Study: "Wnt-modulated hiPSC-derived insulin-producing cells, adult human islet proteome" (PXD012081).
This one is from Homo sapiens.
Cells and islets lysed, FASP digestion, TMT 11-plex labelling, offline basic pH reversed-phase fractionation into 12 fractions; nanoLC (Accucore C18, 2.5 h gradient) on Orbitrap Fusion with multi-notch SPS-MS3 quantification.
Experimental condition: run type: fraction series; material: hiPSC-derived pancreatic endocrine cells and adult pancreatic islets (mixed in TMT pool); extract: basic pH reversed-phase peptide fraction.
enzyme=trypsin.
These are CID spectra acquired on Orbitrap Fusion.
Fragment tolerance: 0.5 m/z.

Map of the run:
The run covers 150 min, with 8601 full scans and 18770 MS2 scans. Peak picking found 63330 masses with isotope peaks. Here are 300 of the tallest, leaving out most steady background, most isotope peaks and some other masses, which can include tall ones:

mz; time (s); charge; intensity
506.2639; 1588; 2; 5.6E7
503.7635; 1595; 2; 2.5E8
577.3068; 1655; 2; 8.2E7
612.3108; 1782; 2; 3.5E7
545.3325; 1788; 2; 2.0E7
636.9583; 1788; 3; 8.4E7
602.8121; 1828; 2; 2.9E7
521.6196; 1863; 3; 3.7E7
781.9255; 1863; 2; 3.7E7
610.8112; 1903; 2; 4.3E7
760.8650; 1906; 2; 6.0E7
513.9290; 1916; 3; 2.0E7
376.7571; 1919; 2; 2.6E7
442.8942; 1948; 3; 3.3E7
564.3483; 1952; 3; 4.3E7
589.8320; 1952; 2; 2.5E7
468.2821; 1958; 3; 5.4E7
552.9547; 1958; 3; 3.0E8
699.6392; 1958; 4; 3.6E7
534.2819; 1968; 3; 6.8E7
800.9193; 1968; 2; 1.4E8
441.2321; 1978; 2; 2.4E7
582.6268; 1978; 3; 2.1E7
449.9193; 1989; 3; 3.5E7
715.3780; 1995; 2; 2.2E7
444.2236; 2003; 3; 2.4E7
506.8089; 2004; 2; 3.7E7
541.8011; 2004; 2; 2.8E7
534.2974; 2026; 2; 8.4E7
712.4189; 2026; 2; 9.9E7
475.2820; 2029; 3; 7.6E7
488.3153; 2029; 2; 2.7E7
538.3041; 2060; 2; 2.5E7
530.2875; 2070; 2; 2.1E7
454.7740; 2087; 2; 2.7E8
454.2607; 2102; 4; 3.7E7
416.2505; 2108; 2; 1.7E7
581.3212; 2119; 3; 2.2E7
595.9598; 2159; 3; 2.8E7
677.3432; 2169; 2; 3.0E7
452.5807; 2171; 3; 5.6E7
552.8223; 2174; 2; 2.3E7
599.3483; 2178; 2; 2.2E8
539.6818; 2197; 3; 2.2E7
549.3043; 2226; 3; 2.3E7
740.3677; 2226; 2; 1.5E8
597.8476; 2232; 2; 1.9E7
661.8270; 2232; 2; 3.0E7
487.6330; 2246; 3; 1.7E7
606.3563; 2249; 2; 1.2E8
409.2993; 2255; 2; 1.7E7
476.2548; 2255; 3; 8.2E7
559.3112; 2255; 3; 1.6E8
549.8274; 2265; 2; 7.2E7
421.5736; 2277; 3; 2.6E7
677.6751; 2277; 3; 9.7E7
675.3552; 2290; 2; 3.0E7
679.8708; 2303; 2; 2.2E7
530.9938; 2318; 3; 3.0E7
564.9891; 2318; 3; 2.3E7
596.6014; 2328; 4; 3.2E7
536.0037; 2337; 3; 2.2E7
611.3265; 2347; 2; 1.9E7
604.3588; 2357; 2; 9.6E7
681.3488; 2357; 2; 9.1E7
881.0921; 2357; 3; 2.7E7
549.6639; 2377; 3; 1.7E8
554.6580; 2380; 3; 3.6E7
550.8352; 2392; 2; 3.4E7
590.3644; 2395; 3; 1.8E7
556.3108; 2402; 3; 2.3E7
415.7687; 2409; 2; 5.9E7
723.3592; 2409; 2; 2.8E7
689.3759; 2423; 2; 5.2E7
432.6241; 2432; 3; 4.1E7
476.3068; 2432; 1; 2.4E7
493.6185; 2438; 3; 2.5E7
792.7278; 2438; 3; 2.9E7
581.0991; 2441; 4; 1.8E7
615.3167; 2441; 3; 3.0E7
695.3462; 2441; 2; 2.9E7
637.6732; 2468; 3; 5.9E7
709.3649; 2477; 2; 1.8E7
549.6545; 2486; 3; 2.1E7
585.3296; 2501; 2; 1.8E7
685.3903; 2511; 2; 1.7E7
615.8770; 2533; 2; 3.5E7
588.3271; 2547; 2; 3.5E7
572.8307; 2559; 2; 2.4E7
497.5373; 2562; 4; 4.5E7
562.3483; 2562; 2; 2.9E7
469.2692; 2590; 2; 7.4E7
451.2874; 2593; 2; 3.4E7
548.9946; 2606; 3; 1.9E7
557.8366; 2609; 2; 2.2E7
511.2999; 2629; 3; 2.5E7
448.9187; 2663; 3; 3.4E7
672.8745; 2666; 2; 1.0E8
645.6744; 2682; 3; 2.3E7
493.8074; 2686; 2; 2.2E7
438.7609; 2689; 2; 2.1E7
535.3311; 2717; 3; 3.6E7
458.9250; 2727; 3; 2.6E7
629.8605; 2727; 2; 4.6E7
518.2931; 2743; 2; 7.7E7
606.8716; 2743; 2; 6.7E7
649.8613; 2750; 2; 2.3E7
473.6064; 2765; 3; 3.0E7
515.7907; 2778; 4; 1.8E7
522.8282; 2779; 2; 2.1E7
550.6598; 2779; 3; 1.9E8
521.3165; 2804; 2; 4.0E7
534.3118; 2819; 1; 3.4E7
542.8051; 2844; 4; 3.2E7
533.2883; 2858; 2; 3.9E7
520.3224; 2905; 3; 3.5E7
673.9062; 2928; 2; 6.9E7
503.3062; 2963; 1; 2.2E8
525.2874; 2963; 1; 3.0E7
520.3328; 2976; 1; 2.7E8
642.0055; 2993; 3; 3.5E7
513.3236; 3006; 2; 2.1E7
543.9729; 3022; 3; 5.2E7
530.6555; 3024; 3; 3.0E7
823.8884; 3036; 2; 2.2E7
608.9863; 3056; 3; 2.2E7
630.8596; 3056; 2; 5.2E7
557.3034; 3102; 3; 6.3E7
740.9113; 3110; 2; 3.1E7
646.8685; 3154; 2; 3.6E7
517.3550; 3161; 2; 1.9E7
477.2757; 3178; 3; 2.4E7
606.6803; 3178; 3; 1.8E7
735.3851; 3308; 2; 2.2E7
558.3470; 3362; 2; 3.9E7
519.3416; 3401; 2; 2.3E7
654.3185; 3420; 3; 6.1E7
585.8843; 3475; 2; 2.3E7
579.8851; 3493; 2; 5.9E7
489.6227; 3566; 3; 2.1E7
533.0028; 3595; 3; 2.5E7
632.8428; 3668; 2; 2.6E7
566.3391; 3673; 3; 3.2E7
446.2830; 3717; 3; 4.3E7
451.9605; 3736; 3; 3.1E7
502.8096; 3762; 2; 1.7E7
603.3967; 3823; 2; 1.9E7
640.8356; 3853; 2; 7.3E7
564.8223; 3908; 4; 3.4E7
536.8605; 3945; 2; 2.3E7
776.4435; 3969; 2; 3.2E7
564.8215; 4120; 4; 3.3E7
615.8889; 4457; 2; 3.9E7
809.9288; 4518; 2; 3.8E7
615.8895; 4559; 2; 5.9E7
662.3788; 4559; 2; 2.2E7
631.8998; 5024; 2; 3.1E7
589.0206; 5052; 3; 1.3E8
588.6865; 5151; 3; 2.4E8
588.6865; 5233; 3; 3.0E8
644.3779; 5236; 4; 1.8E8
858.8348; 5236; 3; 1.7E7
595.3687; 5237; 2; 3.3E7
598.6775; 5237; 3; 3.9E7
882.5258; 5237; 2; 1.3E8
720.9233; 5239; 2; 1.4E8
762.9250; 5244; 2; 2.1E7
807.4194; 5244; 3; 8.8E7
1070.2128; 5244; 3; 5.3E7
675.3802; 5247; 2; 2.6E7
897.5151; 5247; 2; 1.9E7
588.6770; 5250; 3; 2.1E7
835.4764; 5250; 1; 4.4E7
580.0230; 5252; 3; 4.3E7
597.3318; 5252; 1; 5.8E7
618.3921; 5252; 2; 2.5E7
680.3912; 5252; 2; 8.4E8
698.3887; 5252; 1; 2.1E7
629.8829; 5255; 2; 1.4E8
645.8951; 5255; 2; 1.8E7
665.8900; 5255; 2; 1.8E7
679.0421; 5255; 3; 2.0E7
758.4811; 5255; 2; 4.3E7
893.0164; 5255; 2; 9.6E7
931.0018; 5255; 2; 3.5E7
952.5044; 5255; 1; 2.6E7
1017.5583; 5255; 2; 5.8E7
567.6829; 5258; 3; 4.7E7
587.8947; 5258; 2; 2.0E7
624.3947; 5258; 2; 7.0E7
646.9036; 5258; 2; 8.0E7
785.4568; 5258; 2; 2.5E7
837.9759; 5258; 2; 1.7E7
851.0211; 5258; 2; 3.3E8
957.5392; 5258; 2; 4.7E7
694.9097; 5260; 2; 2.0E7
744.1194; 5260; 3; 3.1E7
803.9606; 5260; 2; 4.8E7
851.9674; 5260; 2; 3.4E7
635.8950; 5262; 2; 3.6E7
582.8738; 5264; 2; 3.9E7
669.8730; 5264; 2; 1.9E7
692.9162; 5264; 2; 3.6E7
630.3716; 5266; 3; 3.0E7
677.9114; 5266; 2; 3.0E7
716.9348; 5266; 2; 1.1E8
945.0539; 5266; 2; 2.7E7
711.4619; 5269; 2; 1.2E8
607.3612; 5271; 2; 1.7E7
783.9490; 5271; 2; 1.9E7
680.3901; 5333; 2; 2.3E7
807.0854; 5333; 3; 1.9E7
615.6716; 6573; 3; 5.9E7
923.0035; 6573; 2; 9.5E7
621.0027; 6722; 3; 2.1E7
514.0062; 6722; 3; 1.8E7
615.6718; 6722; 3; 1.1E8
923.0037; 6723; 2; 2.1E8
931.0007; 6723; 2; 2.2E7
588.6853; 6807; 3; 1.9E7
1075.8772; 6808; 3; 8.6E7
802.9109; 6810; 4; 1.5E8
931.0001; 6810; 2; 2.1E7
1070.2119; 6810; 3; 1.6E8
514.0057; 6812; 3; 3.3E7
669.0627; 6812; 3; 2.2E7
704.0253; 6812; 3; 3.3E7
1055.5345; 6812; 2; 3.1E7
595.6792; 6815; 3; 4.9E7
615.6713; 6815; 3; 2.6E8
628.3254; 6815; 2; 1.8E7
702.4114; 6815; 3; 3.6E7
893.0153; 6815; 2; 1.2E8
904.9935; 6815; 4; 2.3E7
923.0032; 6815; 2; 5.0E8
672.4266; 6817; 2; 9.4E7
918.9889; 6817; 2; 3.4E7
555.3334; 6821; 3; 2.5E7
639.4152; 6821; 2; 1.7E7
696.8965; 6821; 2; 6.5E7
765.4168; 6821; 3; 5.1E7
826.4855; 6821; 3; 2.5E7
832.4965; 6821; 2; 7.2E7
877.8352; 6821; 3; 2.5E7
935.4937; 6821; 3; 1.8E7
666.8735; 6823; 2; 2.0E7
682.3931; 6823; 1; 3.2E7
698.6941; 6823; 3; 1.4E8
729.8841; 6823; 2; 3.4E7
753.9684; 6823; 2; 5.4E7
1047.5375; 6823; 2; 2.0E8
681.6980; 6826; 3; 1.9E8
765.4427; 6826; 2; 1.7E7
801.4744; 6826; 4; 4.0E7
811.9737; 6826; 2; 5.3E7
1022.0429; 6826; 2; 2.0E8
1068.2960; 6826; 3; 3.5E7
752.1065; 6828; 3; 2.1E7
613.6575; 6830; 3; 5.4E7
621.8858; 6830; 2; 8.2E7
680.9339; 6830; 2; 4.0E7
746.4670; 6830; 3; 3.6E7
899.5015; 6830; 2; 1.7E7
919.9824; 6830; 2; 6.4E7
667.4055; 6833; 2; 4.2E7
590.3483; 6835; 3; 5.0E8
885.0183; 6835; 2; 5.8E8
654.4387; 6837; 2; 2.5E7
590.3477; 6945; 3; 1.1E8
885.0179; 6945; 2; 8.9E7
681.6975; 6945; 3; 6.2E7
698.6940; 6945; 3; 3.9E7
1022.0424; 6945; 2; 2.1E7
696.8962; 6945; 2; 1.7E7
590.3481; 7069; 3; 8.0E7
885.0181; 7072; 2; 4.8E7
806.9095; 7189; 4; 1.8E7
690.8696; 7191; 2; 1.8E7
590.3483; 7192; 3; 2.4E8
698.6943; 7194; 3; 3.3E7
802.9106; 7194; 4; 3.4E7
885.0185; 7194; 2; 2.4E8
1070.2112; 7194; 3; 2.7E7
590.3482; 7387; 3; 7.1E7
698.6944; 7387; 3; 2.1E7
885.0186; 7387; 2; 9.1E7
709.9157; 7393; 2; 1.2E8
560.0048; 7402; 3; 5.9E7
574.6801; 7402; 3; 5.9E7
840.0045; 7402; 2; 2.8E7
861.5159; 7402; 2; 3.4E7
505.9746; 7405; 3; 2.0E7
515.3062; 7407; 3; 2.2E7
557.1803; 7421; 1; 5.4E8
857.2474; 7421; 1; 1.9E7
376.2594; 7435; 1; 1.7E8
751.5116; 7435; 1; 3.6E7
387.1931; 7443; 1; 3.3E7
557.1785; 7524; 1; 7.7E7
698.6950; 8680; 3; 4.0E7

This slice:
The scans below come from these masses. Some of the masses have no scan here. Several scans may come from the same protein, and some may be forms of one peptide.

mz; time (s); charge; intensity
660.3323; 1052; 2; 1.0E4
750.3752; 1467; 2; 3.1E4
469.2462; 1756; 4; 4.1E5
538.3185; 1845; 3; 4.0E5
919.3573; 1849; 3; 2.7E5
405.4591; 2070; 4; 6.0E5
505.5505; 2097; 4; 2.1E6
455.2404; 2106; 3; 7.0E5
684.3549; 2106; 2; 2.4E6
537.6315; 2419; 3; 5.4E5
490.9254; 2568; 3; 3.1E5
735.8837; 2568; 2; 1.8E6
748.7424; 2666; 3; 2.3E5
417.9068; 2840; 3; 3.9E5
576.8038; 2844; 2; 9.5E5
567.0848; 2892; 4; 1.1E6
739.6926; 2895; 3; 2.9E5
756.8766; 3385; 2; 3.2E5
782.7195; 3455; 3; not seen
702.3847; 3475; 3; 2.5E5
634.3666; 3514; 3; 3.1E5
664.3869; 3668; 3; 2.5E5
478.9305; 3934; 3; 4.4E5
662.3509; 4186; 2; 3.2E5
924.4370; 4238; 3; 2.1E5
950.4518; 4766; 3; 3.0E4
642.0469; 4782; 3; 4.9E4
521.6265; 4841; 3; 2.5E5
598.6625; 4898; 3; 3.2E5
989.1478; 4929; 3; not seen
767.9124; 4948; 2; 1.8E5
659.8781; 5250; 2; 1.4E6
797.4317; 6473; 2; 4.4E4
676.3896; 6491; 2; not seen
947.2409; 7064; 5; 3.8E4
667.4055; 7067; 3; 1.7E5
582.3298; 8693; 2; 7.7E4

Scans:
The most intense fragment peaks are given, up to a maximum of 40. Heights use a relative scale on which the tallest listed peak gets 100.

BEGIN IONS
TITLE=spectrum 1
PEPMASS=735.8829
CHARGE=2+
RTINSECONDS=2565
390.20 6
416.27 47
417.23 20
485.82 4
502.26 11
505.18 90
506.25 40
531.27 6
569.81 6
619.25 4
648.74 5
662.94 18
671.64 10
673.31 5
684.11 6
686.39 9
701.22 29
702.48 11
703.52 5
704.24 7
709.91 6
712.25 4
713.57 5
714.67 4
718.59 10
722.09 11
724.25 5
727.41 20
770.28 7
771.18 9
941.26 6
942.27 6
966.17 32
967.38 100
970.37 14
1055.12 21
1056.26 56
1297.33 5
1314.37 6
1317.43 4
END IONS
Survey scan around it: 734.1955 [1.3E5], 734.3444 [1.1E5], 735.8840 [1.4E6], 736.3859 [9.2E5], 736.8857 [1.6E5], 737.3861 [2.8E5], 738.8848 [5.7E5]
Suggested sequence: [+229.1629]-C[+57.0215]DPVPAAN[+0.9840]GAIR, 98%
Peak annotations: 416.27 = y(4), 531.27 = y(5) +N[+0.9840], 966.17 = y(10), 390.20 = b(1) +[+229.1629]-C[+57.0215], 505.18 = b(2) +D, 701.22 = b(4) +PV, 506.25 = b(2) iso1

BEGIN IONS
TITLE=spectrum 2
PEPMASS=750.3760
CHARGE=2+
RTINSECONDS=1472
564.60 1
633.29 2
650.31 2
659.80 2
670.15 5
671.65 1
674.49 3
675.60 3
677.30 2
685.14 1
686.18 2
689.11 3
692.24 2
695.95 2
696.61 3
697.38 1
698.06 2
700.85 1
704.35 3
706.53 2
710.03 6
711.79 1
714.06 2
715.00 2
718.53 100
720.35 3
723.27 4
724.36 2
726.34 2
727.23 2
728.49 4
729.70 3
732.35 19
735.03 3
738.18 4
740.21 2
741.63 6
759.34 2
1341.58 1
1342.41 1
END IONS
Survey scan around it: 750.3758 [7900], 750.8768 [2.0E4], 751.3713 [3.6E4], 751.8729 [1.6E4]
Suggested sequence: [+229.1629]-AMQEC[+57.0215]M[+15.9949]QK[+229.1629], 55%
Peak annotations: -

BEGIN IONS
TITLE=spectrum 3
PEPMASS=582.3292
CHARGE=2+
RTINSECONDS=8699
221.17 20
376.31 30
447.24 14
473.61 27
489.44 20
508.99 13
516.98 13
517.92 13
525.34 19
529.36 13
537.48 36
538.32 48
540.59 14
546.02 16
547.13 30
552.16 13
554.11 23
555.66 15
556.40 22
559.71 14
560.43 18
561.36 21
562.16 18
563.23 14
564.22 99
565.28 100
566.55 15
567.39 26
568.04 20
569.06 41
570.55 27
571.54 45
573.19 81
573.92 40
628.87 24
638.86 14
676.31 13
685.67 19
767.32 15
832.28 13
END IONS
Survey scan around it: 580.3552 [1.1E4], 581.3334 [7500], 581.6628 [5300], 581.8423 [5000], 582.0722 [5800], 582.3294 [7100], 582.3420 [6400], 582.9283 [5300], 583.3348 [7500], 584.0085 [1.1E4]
Suggested sequence: no reliable match

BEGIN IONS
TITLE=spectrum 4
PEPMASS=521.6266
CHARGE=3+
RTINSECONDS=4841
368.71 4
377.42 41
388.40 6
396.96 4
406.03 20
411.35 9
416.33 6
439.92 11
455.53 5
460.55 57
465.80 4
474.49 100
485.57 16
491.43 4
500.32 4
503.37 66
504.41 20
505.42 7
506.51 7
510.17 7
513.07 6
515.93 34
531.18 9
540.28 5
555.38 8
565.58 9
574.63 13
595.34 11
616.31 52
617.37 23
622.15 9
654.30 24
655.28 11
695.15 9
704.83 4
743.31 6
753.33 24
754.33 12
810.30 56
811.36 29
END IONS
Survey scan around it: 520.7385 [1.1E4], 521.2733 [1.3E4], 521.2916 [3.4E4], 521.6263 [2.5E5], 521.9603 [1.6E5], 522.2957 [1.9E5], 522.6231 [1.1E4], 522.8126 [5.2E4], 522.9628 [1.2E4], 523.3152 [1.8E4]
Suggested sequence: [+229.1629]-FYNVGHLSIQR, 99%
Peak annotations: 416.33 = y(3) +IQR, 503.37 = y(4) +S, 616.31 = y(5) +L, 377.42 = y(6) 2+ +H, 455.53 = y(8) 2+ +VG, 540.28 = b(2) +[+229.1629]-FY, 654.30 = b(3) +N, 474.49 = b(6) 2+ +VGH, 531.18 = b(7) 2+ +L, 574.63 = b(8) 2+ +S, 695.15 = b(10) 2+ +IQ, 406.03 = y(7) 2+ or b(5) 2+, 753.33 = y(6) or b(4), 810.30 = y(7) or b(5), 515.93 = precursor-H2O 3+, 504.41 = y(4) iso1, 617.37 = y(5) iso1, 655.28 = b(3) iso1

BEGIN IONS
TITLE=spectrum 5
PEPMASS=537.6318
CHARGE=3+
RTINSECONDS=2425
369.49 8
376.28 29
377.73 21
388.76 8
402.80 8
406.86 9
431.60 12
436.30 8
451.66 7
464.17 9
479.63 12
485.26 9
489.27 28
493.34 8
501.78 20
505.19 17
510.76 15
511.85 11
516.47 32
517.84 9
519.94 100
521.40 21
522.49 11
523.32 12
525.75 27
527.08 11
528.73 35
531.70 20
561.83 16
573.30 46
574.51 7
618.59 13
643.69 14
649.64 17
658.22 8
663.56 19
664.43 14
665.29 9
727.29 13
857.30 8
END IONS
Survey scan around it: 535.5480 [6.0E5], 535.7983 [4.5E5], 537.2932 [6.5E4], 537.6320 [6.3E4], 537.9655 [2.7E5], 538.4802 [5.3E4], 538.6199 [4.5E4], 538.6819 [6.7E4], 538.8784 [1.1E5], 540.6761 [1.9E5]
Suggested sequence: [+229.1629]-VEDPEEGHLK[+229.1629], 90%
Peak annotations: 376.28 = y(1) +K[+229.1629], 489.27 = y(2) +L, 406.86 = y(5) 2+ +EGH, 519.94 = y(7) 2+ +PE, 573.30 = b(3) +[+229.1629]-VED, 493.34 = b(7) 2+, 561.83 = b(8) 2+ +H, 618.59 = b(9) 2+ +L, 531.70 = precursor-H2O 3+

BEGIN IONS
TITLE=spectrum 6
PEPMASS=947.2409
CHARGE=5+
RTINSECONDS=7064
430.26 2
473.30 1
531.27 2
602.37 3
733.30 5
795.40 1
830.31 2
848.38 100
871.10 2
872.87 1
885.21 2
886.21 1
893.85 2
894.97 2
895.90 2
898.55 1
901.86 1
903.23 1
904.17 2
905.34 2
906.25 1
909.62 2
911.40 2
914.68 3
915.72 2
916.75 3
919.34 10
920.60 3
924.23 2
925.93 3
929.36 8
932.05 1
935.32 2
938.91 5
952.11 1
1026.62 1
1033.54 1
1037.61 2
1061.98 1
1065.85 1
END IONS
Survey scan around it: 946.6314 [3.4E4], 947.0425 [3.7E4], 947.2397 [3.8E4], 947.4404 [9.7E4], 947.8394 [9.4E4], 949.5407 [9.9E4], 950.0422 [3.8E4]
Suggested sequence: unknown

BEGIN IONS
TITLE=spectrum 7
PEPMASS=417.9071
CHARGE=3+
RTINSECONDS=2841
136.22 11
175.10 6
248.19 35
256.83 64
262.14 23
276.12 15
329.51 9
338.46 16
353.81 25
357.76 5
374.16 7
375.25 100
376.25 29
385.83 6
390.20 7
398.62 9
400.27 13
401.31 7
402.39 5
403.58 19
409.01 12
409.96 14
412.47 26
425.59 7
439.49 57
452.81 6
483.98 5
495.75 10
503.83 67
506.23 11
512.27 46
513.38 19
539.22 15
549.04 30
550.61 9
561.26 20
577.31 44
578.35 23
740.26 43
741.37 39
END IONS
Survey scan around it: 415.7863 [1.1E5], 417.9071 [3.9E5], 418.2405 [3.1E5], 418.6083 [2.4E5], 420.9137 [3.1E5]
Suggested sequence: [+229.1629]-LYAYHLSR, 99%
Peak annotations: 175.10 = y(1) +R, 262.14 = y(2) +S, 375.25 = y(3) +L, 512.27 = y(4) +H, 256.83 = y(4) 2+, 338.46 = y(5) 2+ +Y, 374.16 = y(6) 2+ +A, 506.23 = b(2) +[+229.1629]-LY, 577.31 = b(3) +A, 740.26 = b(4) +Y, 439.49 = b(5) 2+ +H, 495.75 = b(6) 2+ +L, 539.22 = b(7) 2+ +S, 376.25 = y(3) iso1, 513.38 = y(4) iso1

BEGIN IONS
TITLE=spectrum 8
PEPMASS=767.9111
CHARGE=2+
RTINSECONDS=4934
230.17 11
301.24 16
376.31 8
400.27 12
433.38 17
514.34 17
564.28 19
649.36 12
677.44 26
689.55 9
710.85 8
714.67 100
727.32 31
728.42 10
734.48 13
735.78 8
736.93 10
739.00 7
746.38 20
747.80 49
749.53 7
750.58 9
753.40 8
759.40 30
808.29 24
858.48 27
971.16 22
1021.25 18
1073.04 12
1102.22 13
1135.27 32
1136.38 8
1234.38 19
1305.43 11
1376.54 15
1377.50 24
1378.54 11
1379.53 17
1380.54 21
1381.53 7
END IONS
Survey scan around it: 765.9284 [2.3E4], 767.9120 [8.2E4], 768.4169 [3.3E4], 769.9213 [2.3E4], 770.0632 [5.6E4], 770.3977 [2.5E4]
Suggested sequence: [+229.1629]-AVNYMYMGK[+229.1629], 99%
Peak annotations: 376.31 = y(1) +K[+229.1629], 433.38 = y(2) +G, 564.28 = y(3) +M, 727.32 = y(4) +Y, 858.48 = y(5) +M, 1021.25 = y(6) +Y, 1135.27 = y(7) +N, 1234.38 = y(8) +V, 301.24 = b(1) +[+229.1629]-A, 400.27 = b(2) +V, 514.34 = b(3) +N, 677.44 = b(4) +Y, 808.29 = b(5) +M, 1102.22 = b(7) +YM, 649.36 = a(4), 728.42 = y(4) iso1, 1136.38 = y(7) iso1

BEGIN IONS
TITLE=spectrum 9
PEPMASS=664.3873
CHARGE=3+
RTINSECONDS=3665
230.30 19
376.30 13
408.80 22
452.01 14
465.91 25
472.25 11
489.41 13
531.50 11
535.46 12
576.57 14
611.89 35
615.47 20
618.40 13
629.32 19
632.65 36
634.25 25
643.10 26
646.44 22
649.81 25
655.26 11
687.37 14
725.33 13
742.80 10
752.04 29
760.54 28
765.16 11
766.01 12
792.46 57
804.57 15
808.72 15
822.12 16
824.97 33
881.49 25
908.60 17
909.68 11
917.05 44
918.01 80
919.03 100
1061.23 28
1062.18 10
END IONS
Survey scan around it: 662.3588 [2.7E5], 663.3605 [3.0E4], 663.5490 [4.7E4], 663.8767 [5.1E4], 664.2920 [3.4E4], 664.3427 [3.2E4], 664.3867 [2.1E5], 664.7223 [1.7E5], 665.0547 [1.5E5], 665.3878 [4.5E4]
Suggested sequence: [+229.1629]-IETK[+229.1629]PC[+57.0215]GEELK[+229.1629], 99%
Peak annotations: 376.30 = y(1) +K[+229.1629], 489.41 = y(2) +L, 618.40 = y(3) +E, 804.57 = y(5) +GE, 531.50 = y(7) 2+ +PC[+57.0215], 760.54 = y(9) 2+ +TK[+229.1629], 824.97 = y(10) 2+ +E, 472.25 = b(2) +[+229.1629]-IE, 465.91 = b(4) 2+ +TK[+229.1629], 687.37 = b(8) 2+, 808.72 = b(10) 2+ +EL

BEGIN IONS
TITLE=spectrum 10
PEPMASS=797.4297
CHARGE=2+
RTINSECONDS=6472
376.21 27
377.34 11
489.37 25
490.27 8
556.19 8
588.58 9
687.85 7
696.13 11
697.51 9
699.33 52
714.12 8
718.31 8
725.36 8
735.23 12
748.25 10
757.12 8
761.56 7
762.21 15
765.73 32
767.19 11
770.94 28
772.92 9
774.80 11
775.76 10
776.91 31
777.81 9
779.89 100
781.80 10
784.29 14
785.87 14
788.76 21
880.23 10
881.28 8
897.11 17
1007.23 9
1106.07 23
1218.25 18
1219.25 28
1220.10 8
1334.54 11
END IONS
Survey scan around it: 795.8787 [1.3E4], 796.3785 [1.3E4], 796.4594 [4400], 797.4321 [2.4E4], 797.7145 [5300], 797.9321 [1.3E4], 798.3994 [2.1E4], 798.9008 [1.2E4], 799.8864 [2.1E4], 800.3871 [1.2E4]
Suggested sequence: no peptide assigned

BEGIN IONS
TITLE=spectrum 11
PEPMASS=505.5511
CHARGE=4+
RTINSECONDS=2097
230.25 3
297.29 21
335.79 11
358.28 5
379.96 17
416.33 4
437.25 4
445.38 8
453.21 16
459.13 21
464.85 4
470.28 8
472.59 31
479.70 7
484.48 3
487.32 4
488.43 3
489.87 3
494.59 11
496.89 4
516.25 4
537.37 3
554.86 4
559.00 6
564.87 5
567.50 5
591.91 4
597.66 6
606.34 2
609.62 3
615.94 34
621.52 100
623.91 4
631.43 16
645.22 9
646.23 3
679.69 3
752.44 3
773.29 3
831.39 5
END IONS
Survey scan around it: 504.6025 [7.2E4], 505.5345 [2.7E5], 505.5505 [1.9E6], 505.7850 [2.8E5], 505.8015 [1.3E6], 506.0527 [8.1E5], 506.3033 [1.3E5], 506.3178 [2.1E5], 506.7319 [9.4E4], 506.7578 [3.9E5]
Suggested sequence: [+229.1629]-QSAEQLEDK[+229.1629]K[+229.1629]R, 99%
Peak annotations: 567.50 = y(5) 2+, 623.91 = y(6) 2+ +L, 459.13 = y(7) 3+ +Q, 752.44 = y(8) 2+ +E, 831.39 = y(10) 2+ +SA, 358.28 = b(1) +[+229.1629]-Q, 516.25 = b(3) +SA, 645.22 = b(4) +E, 773.29 = b(5) +Q, 615.94 = b(10) 3+, 453.21 = y(7)-H2O 3+, 445.38 = b(2) or y(3) 2+, 646.23 = b(4) iso1

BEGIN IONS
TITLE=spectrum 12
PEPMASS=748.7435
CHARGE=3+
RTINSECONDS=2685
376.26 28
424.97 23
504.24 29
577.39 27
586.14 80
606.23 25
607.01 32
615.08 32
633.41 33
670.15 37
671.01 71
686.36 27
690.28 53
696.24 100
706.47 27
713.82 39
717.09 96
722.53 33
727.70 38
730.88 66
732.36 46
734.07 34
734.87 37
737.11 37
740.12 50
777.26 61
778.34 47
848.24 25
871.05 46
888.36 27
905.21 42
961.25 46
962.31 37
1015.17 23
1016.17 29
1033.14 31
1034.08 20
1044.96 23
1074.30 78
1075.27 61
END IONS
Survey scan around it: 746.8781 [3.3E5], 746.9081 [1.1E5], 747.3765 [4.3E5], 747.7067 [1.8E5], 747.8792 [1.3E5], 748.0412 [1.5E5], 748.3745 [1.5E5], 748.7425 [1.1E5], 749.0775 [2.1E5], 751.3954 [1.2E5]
Suggested sequence: [+229.1629]-SQQQFLIHQQSGEQK[+229.1629], 99%
Peak annotations: 376.26 = y(1) +K[+229.1629], 504.24 = y(2) +Q, 690.28 = y(4) +GE, 777.26 = y(5) +S, 905.21 = y(6) +Q, 586.14 = y(8) 2+ +HQ, 848.24 = b(5), 961.25 = b(6) +L, 1074.30 = b(7) +I, 606.23 = b(8) 2+ +H, 670.15 = b(9) 2+ +Q, 734.07 = b(10) 2+ +Q, 871.05 = b(13) 2+ +SGE, 888.36 = y(6)-NH3, 1075.27 = b(7) iso1

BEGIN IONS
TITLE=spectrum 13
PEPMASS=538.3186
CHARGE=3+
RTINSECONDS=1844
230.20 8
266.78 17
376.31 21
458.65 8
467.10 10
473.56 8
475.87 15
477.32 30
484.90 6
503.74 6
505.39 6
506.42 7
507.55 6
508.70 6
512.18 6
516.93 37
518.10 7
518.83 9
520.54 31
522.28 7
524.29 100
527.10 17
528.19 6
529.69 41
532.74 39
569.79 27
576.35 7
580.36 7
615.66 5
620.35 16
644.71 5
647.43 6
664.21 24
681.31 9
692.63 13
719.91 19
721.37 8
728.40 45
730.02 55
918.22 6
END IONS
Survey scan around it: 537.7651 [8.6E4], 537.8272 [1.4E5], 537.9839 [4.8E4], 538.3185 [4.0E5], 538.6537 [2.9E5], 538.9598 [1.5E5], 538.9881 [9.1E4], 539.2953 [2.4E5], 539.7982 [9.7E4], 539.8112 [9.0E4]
Suggested sequence: [+229.1629]-GPPVTPSSEK[+229.1629]R, 95%
Peak annotations: 266.78 = y(2) 2+ +K[+229.1629]R, 467.10 = y(6) 2+, 615.66 = y(9) 2+ +PVT, 664.21 = y(10) 2+ +P, 580.36 = b(4), 681.31 = b(5) +T, 719.91 = b(10) 2+

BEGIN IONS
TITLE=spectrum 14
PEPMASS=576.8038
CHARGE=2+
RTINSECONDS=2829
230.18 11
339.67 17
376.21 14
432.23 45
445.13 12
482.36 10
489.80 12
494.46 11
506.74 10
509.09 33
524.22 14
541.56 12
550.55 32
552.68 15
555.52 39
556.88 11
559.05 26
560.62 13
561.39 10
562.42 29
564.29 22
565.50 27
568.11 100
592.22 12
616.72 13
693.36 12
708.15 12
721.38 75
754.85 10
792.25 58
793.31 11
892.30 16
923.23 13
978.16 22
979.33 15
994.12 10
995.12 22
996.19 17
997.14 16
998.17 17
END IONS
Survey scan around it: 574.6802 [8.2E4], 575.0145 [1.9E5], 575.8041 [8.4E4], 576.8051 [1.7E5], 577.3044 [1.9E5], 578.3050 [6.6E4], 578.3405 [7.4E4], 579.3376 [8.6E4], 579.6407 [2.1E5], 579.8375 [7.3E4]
Suggested sequence: [+229.1629]-SQFEAWR, 95%
Peak annotations: 432.23 = y(3) +AWR, 708.15 = y(5) +FE, 445.13 = b(2) +[+229.1629]-SQ, 592.22 = b(3) +F, 721.38 = b(4) +E, 792.25 = b(5) +A, 564.29 = a(3), 568.11 = precursor-H2O 2+, 793.31 = b(5) iso1

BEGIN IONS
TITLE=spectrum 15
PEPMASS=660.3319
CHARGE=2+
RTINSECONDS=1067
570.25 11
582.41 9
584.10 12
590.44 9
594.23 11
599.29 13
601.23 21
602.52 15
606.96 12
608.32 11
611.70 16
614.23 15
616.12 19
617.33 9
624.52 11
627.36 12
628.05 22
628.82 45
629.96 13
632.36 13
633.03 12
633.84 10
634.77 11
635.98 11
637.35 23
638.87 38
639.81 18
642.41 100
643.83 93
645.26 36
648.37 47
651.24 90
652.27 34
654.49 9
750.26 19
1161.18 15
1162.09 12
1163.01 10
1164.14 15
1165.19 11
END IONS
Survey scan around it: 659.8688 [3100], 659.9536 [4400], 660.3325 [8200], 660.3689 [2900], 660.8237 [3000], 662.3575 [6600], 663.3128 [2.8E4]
Suggested sequence: [+229.1629]-EGSSC[+57.0215]PGQLR, 60%
Peak annotations: 570.25 = y(5), 590.44 = b(4), 750.26 = b(5) +C[+57.0215], 651.24 = precursor-H2O 2+

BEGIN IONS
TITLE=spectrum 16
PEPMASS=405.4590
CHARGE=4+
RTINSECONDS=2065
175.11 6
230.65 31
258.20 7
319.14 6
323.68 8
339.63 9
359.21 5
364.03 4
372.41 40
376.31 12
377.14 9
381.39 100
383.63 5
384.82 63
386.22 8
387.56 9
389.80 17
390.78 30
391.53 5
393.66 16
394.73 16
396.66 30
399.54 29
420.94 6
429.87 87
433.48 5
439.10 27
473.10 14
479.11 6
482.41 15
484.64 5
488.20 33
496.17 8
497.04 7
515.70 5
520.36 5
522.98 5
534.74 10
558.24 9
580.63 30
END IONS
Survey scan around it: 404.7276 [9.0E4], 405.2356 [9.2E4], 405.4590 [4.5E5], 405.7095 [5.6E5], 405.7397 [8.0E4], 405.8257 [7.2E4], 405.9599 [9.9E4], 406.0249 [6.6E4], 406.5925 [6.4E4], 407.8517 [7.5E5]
Suggested sequence: [+229.1629]-ERLDDWDRER, 99%
Peak annotations: 175.11 = y(1) +R, 230.65 = y(3) 2+ +RE, 381.39 = y(5) 2+ +WD, 439.10 = y(6) 2+ +D, 496.17 = y(7) 2+ +D, 359.21 = b(1) +[+229.1629]-E, 258.20 = b(2) 2+ +R, 429.87 = b(5) 2+ +LDD, 522.98 = b(6) 2+ +W, 580.63 = b(7) 2+ +D, 482.41 = b(9) 3+ +RE, 558.24 = y(4)-NH3

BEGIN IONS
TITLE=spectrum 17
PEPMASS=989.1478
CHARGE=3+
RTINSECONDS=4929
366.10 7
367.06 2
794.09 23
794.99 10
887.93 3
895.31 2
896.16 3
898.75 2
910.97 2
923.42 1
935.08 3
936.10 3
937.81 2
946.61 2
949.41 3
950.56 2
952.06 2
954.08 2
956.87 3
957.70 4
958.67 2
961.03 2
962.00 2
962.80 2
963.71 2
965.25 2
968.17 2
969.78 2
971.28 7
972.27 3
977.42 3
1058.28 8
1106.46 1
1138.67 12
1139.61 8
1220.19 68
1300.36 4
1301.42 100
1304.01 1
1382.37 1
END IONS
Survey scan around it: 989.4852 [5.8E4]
Suggested sequence: none found

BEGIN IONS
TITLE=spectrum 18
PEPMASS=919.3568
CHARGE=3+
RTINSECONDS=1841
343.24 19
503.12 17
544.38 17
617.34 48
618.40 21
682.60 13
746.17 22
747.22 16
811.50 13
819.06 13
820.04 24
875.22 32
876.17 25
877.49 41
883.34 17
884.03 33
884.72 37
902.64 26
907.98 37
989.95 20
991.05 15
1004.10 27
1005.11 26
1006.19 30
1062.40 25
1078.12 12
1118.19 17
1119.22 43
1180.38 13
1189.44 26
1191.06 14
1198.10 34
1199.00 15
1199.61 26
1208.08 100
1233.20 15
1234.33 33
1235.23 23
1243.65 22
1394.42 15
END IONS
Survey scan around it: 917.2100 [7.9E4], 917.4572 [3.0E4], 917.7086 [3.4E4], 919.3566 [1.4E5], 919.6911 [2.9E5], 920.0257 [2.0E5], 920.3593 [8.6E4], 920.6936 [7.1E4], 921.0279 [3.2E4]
Suggested sequence: [+229.1629]-WQC[+57.0215]DGQNDC[+57.0215]GDNSDEENC[+57.0215]APR, 99%
Peak annotations: 343.24 = y(3) +APR, 503.12 = y(4) +C[+57.0215], 617.34 = y(5) +N, 746.17 = y(6) +E, 875.22 = y(7) +E, 682.60 = y(12) 2+, 820.04 = y(14) 2+ +DC[+57.0215], 544.38 = b(2) +[+229.1629]-WQ, 819.06 = b(4) +C[+57.0215]D, 1004.10 = b(6) +GQ, 1233.20 = b(8) +ND, 884.03 = b(13) 2+, 1006.19 = b(15) 2+ +DE, 1118.19 = b(7) or b(17)-H2O 2+, 618.40 = y(5) iso1

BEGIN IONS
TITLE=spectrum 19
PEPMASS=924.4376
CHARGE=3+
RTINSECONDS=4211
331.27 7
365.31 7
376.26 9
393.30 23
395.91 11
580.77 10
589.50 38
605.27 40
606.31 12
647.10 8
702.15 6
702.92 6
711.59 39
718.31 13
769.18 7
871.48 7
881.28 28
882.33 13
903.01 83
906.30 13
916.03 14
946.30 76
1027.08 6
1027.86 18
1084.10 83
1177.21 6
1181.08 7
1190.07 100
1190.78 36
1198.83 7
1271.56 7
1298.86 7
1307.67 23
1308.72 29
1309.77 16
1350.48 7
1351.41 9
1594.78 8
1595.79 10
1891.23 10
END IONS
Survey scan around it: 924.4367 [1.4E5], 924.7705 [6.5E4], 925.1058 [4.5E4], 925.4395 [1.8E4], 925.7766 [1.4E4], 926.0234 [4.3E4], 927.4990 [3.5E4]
Suggested sequence: [+229.1629]-YPDLYPQEDEDEEEEREK[+229.1629], 99%
Peak annotations: 376.26 = y(1) +K[+229.1629], 331.27 = y(3) 2+ +RE, 395.91 = y(4) 2+ +E, 589.50 = y(7) 2+ +EEE, 647.10 = y(8) 2+ +D, 711.59 = y(9) 2+ +E, 769.18 = y(10) 2+ +D, 946.30 = y(13) 2+ +PQE, 1027.86 = y(14) 2+ +Y, 1084.10 = y(15) 2+ +L, 1190.07 = y(17) 2+ +PD, 393.30 = b(1) +[+229.1629]-Y, 605.27 = b(3) +PD, 718.31 = b(4) +L, 881.28 = b(5) +Y, 1350.48 = b(9), 1594.78 = b(11) +ED, 1198.83 = b(17) 2+, 702.15 = y(9)-H2O 2+, 1181.08 = y(17)-H2O 2+, 365.31 = a(1), 606.31 = b(3) iso1, 882.33 = b(5) iso1

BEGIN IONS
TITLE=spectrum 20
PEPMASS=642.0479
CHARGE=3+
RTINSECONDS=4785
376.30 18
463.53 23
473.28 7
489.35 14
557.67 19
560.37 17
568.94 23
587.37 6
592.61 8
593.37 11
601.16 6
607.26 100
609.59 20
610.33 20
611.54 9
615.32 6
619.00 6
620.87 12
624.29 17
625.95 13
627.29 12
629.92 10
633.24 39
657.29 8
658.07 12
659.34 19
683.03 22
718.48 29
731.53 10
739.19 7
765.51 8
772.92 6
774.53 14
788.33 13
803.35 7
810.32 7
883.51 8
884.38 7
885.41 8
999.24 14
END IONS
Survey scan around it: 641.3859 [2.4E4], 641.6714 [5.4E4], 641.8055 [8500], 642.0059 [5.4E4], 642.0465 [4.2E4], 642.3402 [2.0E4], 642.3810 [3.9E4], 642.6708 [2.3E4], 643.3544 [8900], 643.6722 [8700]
Suggested sequence: [+229.1629]-LQAQETVHEVALK[+229.1629], 99%
Peak annotations: 376.30 = y(1) +K[+229.1629], 489.35 = y(2) +L, 560.37 = y(3) +A, 659.34 = y(4) +V, 788.33 = y(5) +E, 463.53 = y(6) 2+ +H, 568.94 = b(8) 2+, 633.24 = b(9) 2+ +E, 619.00 = y(9)-H2O 2+, 624.29 = b(9)-H2O 2+, 683.03 = b(10) 2+ or y(10)-H2O 2+, 718.48 = b(11) 2+ or y(11)-H2O 2+

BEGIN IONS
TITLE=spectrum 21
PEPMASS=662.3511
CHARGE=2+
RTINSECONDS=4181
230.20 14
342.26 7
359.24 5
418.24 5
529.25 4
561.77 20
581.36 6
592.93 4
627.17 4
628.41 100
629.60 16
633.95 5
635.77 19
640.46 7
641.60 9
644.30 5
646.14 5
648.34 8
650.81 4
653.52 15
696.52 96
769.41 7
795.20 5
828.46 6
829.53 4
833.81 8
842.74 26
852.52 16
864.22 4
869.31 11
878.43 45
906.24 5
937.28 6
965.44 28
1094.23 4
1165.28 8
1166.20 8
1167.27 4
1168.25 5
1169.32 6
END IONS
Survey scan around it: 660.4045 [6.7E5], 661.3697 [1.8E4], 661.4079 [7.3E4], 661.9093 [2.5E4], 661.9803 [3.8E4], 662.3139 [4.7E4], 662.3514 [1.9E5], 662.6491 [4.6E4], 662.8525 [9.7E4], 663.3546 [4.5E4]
Suggested sequence: [+229.1629]-GMYDVGLPSR, 99%
Peak annotations: 359.24 = y(3) +PSR, 529.25 = y(5) +GL, 628.41 = y(6) +V, 418.24 = b(2) +[+229.1629]-GM, 581.36 = b(3) +Y, 696.52 = b(4) +D, 852.52 = b(6) +VG, 965.44 = b(7) +L, 342.26 = y(3)-NH3, 653.52 = precursor-H2O 2+, 629.60 = y(6) iso1

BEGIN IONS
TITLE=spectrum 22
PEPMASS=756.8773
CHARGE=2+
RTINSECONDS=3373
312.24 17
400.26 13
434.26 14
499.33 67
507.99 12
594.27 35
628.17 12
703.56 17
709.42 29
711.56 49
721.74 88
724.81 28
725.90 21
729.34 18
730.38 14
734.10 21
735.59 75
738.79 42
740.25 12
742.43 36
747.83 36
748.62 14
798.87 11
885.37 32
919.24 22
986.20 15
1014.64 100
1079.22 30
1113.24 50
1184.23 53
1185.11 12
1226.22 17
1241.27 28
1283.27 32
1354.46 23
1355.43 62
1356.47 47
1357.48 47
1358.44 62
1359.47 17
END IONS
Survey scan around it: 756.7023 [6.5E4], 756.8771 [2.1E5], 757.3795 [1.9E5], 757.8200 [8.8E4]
Suggested sequence: [+229.1629]-GFC[+57.0215]YQEVAGPR, 99%
Peak annotations: 400.26 = y(4), 499.33 = y(5) +V, 628.17 = y(6) +E, 919.24 = y(8) +YQ, 1079.22 = y(9) +C[+57.0215], 1226.22 = y(10) +F, 434.26 = b(2) +[+229.1629]-GF, 594.27 = b(3) +C[+57.0215], 885.37 = b(5) +YQ, 1113.24 = b(7) +EV, 1184.23 = b(8) +A, 1241.27 = b(9) +G, 729.34 = a(4), 986.20 = a(6), 747.83 = precursor-H2O 2+, 1185.11 = b(8) iso1

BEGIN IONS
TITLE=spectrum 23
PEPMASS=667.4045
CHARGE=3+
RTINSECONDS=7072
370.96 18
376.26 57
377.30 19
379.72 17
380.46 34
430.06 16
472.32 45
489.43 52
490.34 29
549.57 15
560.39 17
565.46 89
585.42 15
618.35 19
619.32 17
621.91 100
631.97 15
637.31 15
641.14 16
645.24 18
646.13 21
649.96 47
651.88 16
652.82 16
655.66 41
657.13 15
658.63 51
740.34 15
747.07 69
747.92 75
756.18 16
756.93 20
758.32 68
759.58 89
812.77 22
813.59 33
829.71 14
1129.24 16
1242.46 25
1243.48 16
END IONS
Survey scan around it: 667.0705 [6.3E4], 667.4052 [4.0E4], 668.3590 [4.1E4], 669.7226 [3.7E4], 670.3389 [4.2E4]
Suggested sequence: [+229.1629]-FIQPNIGELPTALK[+229.1629] via the M+1 peak, 85% / [+229.1629]-IEERNEELLK[+229.1629]LR, 10%
The evidence is split between these peptides.
Peak annotations, taking the likeliest candidate: 376.26 = y(1) +K[+229.1629], 489.43 = y(2) +L, 560.39 = y(3) +A, 758.32 = y(5) +PT, 379.72 = y(5) 2+, 618.35 = b(3) +[+229.1629]-FIQ, 756.18 = b(12) 2+, 812.77 = b(13) 2+ +L, 472.32 = b(2)-H2O or y(2)-NH3

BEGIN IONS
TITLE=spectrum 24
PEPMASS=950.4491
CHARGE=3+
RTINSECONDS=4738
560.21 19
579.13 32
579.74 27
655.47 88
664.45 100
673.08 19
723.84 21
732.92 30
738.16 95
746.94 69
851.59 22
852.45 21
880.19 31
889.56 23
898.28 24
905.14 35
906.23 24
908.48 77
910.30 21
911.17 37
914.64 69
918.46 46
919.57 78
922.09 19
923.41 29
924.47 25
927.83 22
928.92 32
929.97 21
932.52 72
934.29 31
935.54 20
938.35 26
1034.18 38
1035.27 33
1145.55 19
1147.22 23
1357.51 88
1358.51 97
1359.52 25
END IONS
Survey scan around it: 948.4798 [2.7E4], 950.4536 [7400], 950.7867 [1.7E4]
Suggested sequence: [+229.1629]-SQDSEEHDSTFPLIDSSSQNQIR, 90%
Peak annotations: 919.57 = y(8), 1034.18 = y(9) +D, 1147.22 = y(10) +I, 1357.51 = y(12) +PL, 1145.55 = y(20) 2+, 560.21 = b(3) +[+229.1629]-SQD, 905.14 = b(6) +SEE, 579.13 = b(8) 2+ +HD, 673.08 = b(10) 2+ +ST, 746.94 = b(11) 2+ +F, 851.59 = b(13) 2+ +PL, 908.48 = b(14) 2+ +I, 906.23 = b(6) iso1

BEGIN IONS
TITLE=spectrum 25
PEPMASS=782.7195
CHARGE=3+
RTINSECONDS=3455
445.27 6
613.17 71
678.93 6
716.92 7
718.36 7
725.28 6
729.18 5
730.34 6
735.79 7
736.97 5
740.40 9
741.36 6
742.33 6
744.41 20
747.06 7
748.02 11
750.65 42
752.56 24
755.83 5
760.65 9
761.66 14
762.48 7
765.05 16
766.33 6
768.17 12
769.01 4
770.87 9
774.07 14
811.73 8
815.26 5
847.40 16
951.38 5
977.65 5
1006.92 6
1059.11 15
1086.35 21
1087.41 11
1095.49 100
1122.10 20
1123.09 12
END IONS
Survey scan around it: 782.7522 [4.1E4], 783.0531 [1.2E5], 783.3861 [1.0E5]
Suggested sequence: [+229.1629]-SQLC[+57.0215]EC[+57.0215]DK[+229.1629]AAATC[+57.0215]FAR, 99%
Peak annotations: 725.28 = y(6), 613.17 = y(9) 2+ +K[+229.1629]AA, 750.65 = y(11) 2+ +C[+57.0215]D, 951.38 = y(14) 2+ +LC[+57.0215]E, 445.27 = b(2) +[+229.1629]-SQ, 718.36 = b(4) +LC[+57.0215], 847.40 = b(5) +E, 740.40 = b(8) 2+ +C[+57.0215]DK[+229.1629], 811.73 = b(10) 2+ +AA, 977.65 = b(13) 2+ +ATC[+57.0215], 1086.35 = b(15) 2+ +FA

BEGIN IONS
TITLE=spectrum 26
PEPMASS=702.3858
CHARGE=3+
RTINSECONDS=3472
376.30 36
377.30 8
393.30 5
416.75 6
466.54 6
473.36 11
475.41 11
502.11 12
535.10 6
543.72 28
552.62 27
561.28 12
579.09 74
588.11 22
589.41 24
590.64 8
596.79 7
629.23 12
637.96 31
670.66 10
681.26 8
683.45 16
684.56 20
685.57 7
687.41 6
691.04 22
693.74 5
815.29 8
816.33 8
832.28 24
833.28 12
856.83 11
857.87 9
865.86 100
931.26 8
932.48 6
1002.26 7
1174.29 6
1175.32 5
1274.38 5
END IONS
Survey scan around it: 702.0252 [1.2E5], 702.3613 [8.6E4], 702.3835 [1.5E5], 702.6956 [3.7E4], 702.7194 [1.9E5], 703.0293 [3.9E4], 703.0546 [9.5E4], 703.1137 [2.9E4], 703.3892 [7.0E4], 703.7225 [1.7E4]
Suggested sequence: [+229.1629]-YPVGNNQTAVQDNVK[+229.1629], 99%
Peak annotations: 376.30 = y(1) +K[+229.1629], 475.41 = y(2) +V, 416.75 = y(5) 2+ +QDN, 466.54 = y(6) 2+ +V, 393.30 = b(1) +[+229.1629]-Y, 588.11 = b(9) 2+, 865.86 = b(14) 2+, 687.41 = y(4)-NH3, 579.09 = b(9)-H2O 2+, 561.28 = a(3), 502.11 = y(7) 2+ or b(7) 2+, 552.62 = y(8) 2+ or b(8) 2+, 589.41 = y(3) or b(3), 856.83 = y(14) 2+ or b(14)-H2O 2+, 377.30 = y(1) iso1

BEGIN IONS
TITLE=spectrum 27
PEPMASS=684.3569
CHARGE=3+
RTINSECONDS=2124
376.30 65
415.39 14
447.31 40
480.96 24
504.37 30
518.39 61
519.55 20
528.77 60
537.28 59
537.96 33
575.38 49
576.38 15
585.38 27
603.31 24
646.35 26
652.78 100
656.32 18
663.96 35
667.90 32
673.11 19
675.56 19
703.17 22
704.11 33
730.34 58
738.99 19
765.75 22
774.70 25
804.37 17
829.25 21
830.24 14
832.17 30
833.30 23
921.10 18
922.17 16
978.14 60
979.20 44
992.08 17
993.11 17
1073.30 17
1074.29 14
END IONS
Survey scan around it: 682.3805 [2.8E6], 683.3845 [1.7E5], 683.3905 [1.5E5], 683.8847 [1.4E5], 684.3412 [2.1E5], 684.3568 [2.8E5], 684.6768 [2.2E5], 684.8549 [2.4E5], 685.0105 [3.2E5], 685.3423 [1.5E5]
Suggested sequence: unknown

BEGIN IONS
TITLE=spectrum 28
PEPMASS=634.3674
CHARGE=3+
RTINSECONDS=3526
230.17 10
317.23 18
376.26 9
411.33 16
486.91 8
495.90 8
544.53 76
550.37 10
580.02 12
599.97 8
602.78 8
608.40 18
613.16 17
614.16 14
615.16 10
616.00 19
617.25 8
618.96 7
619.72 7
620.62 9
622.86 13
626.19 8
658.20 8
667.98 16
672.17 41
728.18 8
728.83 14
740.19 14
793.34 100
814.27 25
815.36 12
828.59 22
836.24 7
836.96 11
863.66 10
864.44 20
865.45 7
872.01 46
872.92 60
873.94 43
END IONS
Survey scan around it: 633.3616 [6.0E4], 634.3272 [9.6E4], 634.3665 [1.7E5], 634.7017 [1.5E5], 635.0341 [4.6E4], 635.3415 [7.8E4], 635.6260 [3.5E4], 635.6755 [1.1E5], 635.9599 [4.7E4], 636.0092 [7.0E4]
Suggested sequence: [+229.1629]-SPSNK[+229.1629]DAALLEAAR, 99%
Peak annotations: 672.17 = y(6), 814.27 = y(8) +AA, 486.91 = b(5) 2+, 544.53 = b(6) 2+ +D, 580.02 = b(7) 2+ +A, 728.83 = b(10) 2+ +ALL, 828.59 = b(12) 2+ +EA, 864.44 = b(13) 2+ +A, 317.23 = y(3) or b(1), 793.34 = y(13) 2+ or b(11) 2+, 815.36 = y(8) iso1

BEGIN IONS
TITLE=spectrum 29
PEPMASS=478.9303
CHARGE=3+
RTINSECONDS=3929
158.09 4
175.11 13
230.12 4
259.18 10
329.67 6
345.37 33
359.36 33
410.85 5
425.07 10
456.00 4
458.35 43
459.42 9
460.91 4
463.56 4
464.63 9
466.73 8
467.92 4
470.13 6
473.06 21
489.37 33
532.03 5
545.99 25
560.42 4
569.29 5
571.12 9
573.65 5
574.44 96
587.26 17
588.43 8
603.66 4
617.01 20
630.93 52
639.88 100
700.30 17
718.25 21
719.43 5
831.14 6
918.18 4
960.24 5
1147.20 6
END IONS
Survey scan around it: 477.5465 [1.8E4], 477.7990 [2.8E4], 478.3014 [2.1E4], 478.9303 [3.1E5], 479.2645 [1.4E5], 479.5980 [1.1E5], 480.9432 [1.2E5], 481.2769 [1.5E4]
Suggested sequence: [+229.1629]-MRAEMELGLR, 99%
Peak annotations: 175.11 = y(1) +R, 345.37 = y(3) +GL, 458.35 = y(4) +L, 587.26 = y(5) +E, 718.25 = y(6) +M, 259.18 = b(2) 2+ +[+229.1629]-MR, 425.07 = b(5) 2+ +AEM, 545.99 = b(7) 2+ +EL, 574.44 = b(8) 2+ +G, 630.93 = b(9) 2+ +L, 158.09 = y(1)-NH3, 569.29 = y(5)-H2O, 560.42 = a(3), 489.37 = b(6) 2+ or a(2), 700.30 = b(4)-NH3 or y(6)-H2O, 473.06 = precursor-H2O 3+, 459.42 = y(4) iso1, 719.43 = y(6) iso1

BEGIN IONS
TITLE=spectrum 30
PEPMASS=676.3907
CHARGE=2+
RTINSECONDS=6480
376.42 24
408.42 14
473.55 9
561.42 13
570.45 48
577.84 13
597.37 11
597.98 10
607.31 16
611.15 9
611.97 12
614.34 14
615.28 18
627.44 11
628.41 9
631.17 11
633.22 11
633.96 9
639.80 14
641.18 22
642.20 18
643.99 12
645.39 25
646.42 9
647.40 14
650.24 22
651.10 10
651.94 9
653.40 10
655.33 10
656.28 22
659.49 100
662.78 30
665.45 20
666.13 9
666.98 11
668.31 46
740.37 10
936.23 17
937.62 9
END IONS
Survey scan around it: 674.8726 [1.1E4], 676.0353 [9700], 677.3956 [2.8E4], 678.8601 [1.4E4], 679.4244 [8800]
Suggested sequence: no reliable match

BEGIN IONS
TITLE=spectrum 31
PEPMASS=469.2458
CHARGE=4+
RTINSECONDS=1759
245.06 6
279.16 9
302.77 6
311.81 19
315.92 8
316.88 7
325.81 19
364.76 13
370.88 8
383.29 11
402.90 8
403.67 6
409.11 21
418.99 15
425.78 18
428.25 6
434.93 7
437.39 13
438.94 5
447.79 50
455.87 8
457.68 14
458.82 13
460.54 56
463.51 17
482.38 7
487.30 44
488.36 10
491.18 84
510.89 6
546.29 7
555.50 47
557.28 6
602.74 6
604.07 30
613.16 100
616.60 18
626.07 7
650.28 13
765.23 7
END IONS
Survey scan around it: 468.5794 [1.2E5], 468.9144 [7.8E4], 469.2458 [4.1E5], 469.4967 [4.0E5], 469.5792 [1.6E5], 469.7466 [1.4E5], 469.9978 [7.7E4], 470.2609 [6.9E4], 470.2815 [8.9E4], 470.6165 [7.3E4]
Suggested sequence: no reliable match

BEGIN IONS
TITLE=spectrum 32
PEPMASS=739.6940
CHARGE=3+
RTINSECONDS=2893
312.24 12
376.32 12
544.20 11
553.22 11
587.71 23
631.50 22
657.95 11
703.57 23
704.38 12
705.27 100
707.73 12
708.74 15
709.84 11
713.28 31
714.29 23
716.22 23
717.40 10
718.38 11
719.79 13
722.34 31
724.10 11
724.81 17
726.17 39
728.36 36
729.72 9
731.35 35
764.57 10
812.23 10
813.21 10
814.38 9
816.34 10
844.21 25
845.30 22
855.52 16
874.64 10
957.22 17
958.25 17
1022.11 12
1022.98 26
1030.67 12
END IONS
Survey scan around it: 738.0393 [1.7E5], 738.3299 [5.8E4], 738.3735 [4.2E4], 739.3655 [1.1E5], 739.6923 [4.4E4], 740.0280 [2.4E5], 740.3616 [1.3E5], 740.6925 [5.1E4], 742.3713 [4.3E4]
Suggested sequence: [+229.1629]-VEEEQLSSNC[+57.0215]VC[+57.0215]QIHR, 99%
Peak annotations: 312.24 = y(2) +HR, 553.22 = y(4) +QI, 713.28 = y(5) +C[+57.0215], 812.23 = y(6) +V, 716.22 = b(4), 844.21 = b(5) +Q, 957.22 = b(6) +L, 703.57 = b(10) 2+, 1022.11 = b(15) 2+, 544.20 = y(8) 2+ or y(13) 3+, 816.34 = a(5) or y(13) 2+, 717.40 = b(4) iso1

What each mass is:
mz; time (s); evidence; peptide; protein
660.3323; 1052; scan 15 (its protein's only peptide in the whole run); [+229.1629]-EGSSC[+57.0215]PGQLR (uncertain); JRK, if the peptide is right (rests on one peptide)
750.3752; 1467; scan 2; [+229.1629]-AMQEC[+57.0215]M[+15.9949]QK[+229.1629] (uncertain); CHCHD4, if the peptide is right
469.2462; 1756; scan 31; unknown; -
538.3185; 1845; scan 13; [+229.1629]-GPPVTPSSEK[+229.1629]R; CLASP1
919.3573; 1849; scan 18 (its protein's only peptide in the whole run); [+229.1629]-WQC[+57.0215]DGQNDC[+57.0215]GDNSDEENC[+57.0215]APR; LRP2 (rests on one peptide)
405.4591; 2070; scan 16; [+229.1629]-ERLDDWDRER; YLPM1
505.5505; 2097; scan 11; [+229.1629]-QSAEQLEDK[+229.1629]K[+229.1629]R; PGM3
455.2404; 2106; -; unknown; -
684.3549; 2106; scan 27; unknown; -
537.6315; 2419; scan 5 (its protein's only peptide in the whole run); [+229.1629]-VEDPEEGHLK[+229.1629]; GALNT11 (rests on one peptide)
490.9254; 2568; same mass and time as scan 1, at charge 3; [+229.1629]-C[+57.0215]DPVPAAN[+0.9840]GAIR; TRIM33
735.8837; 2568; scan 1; [+229.1629]-C[+57.0215]DPVPAAN[+0.9840]GAIR; TRIM33
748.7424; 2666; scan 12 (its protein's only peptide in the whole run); [+229.1629]-SQQQFLIHQQSGEQK[+229.1629]; ANKRD50 (rests on one peptide)
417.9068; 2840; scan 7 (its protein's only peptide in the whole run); [+229.1629]-LYAYHLSR; DPP3 (rests on one peptide)
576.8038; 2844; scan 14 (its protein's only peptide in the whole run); [+229.1629]-SQFEAWR; PAXBP1 (rests on one peptide)
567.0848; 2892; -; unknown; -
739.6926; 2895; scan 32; [+229.1629]-VEEEQLSSNC[+57.0215]VC[+57.0215]QIHR; RPA1
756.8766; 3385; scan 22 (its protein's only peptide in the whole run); [+229.1629]-GFC[+57.0215]YQEVAGPR; ZNF446 (rests on one peptide)
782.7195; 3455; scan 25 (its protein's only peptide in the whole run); [+229.1629]-SQLC[+57.0215]EC[+57.0215]DK[+229.1629]AAATC[+57.0215]FAR; PLA2G2A (rests on one peptide)
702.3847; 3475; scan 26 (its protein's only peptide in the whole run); [+229.1629]-YPVGNNQTAVQDNVK[+229.1629]; AQP1 (rests on one peptide)
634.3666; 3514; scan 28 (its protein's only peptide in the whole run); [+229.1629]-SPSNK[+229.1629]DAALLEAAR; CLPB (rests on one peptide)
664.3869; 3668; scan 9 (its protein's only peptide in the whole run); [+229.1629]-IETK[+229.1629]PC[+57.0215]GEELK[+229.1629]; RCL1 (rests on one peptide)
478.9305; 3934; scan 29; [+229.1629]-MRAEMELGLR; HK1
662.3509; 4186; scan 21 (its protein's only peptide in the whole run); [+229.1629]-GMYDVGLPSR; UAP1 (rests on one peptide)
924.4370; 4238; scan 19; [+229.1629]-YPDLYPQEDEDEEEEREK[+229.1629]; CHCHD4
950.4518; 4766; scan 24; [+229.1629]-SQDSEEHDSTFPLIDSSSQNQIR; RPAP2
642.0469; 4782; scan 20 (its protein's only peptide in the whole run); [+229.1629]-LQAQETVHEVALK[+229.1629]; KIF5A (rests on one peptide)
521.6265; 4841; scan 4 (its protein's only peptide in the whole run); [+229.1629]-FYNVGHLSIQR; VANGL2 (rests on one peptide)
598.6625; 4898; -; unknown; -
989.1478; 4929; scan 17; unknown; -
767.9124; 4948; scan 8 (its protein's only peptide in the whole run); [+229.1629]-AVNYMYMGK[+229.1629]; PTGR3 (rests on one peptide)
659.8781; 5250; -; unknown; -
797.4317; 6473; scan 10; unknown; -
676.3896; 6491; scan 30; unknown; -
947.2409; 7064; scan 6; unknown; -
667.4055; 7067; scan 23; [+229.1629]-FIQPNIGELPTALK[+229.1629] via the M+1 peak; CKAP5
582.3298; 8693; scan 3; unknown; -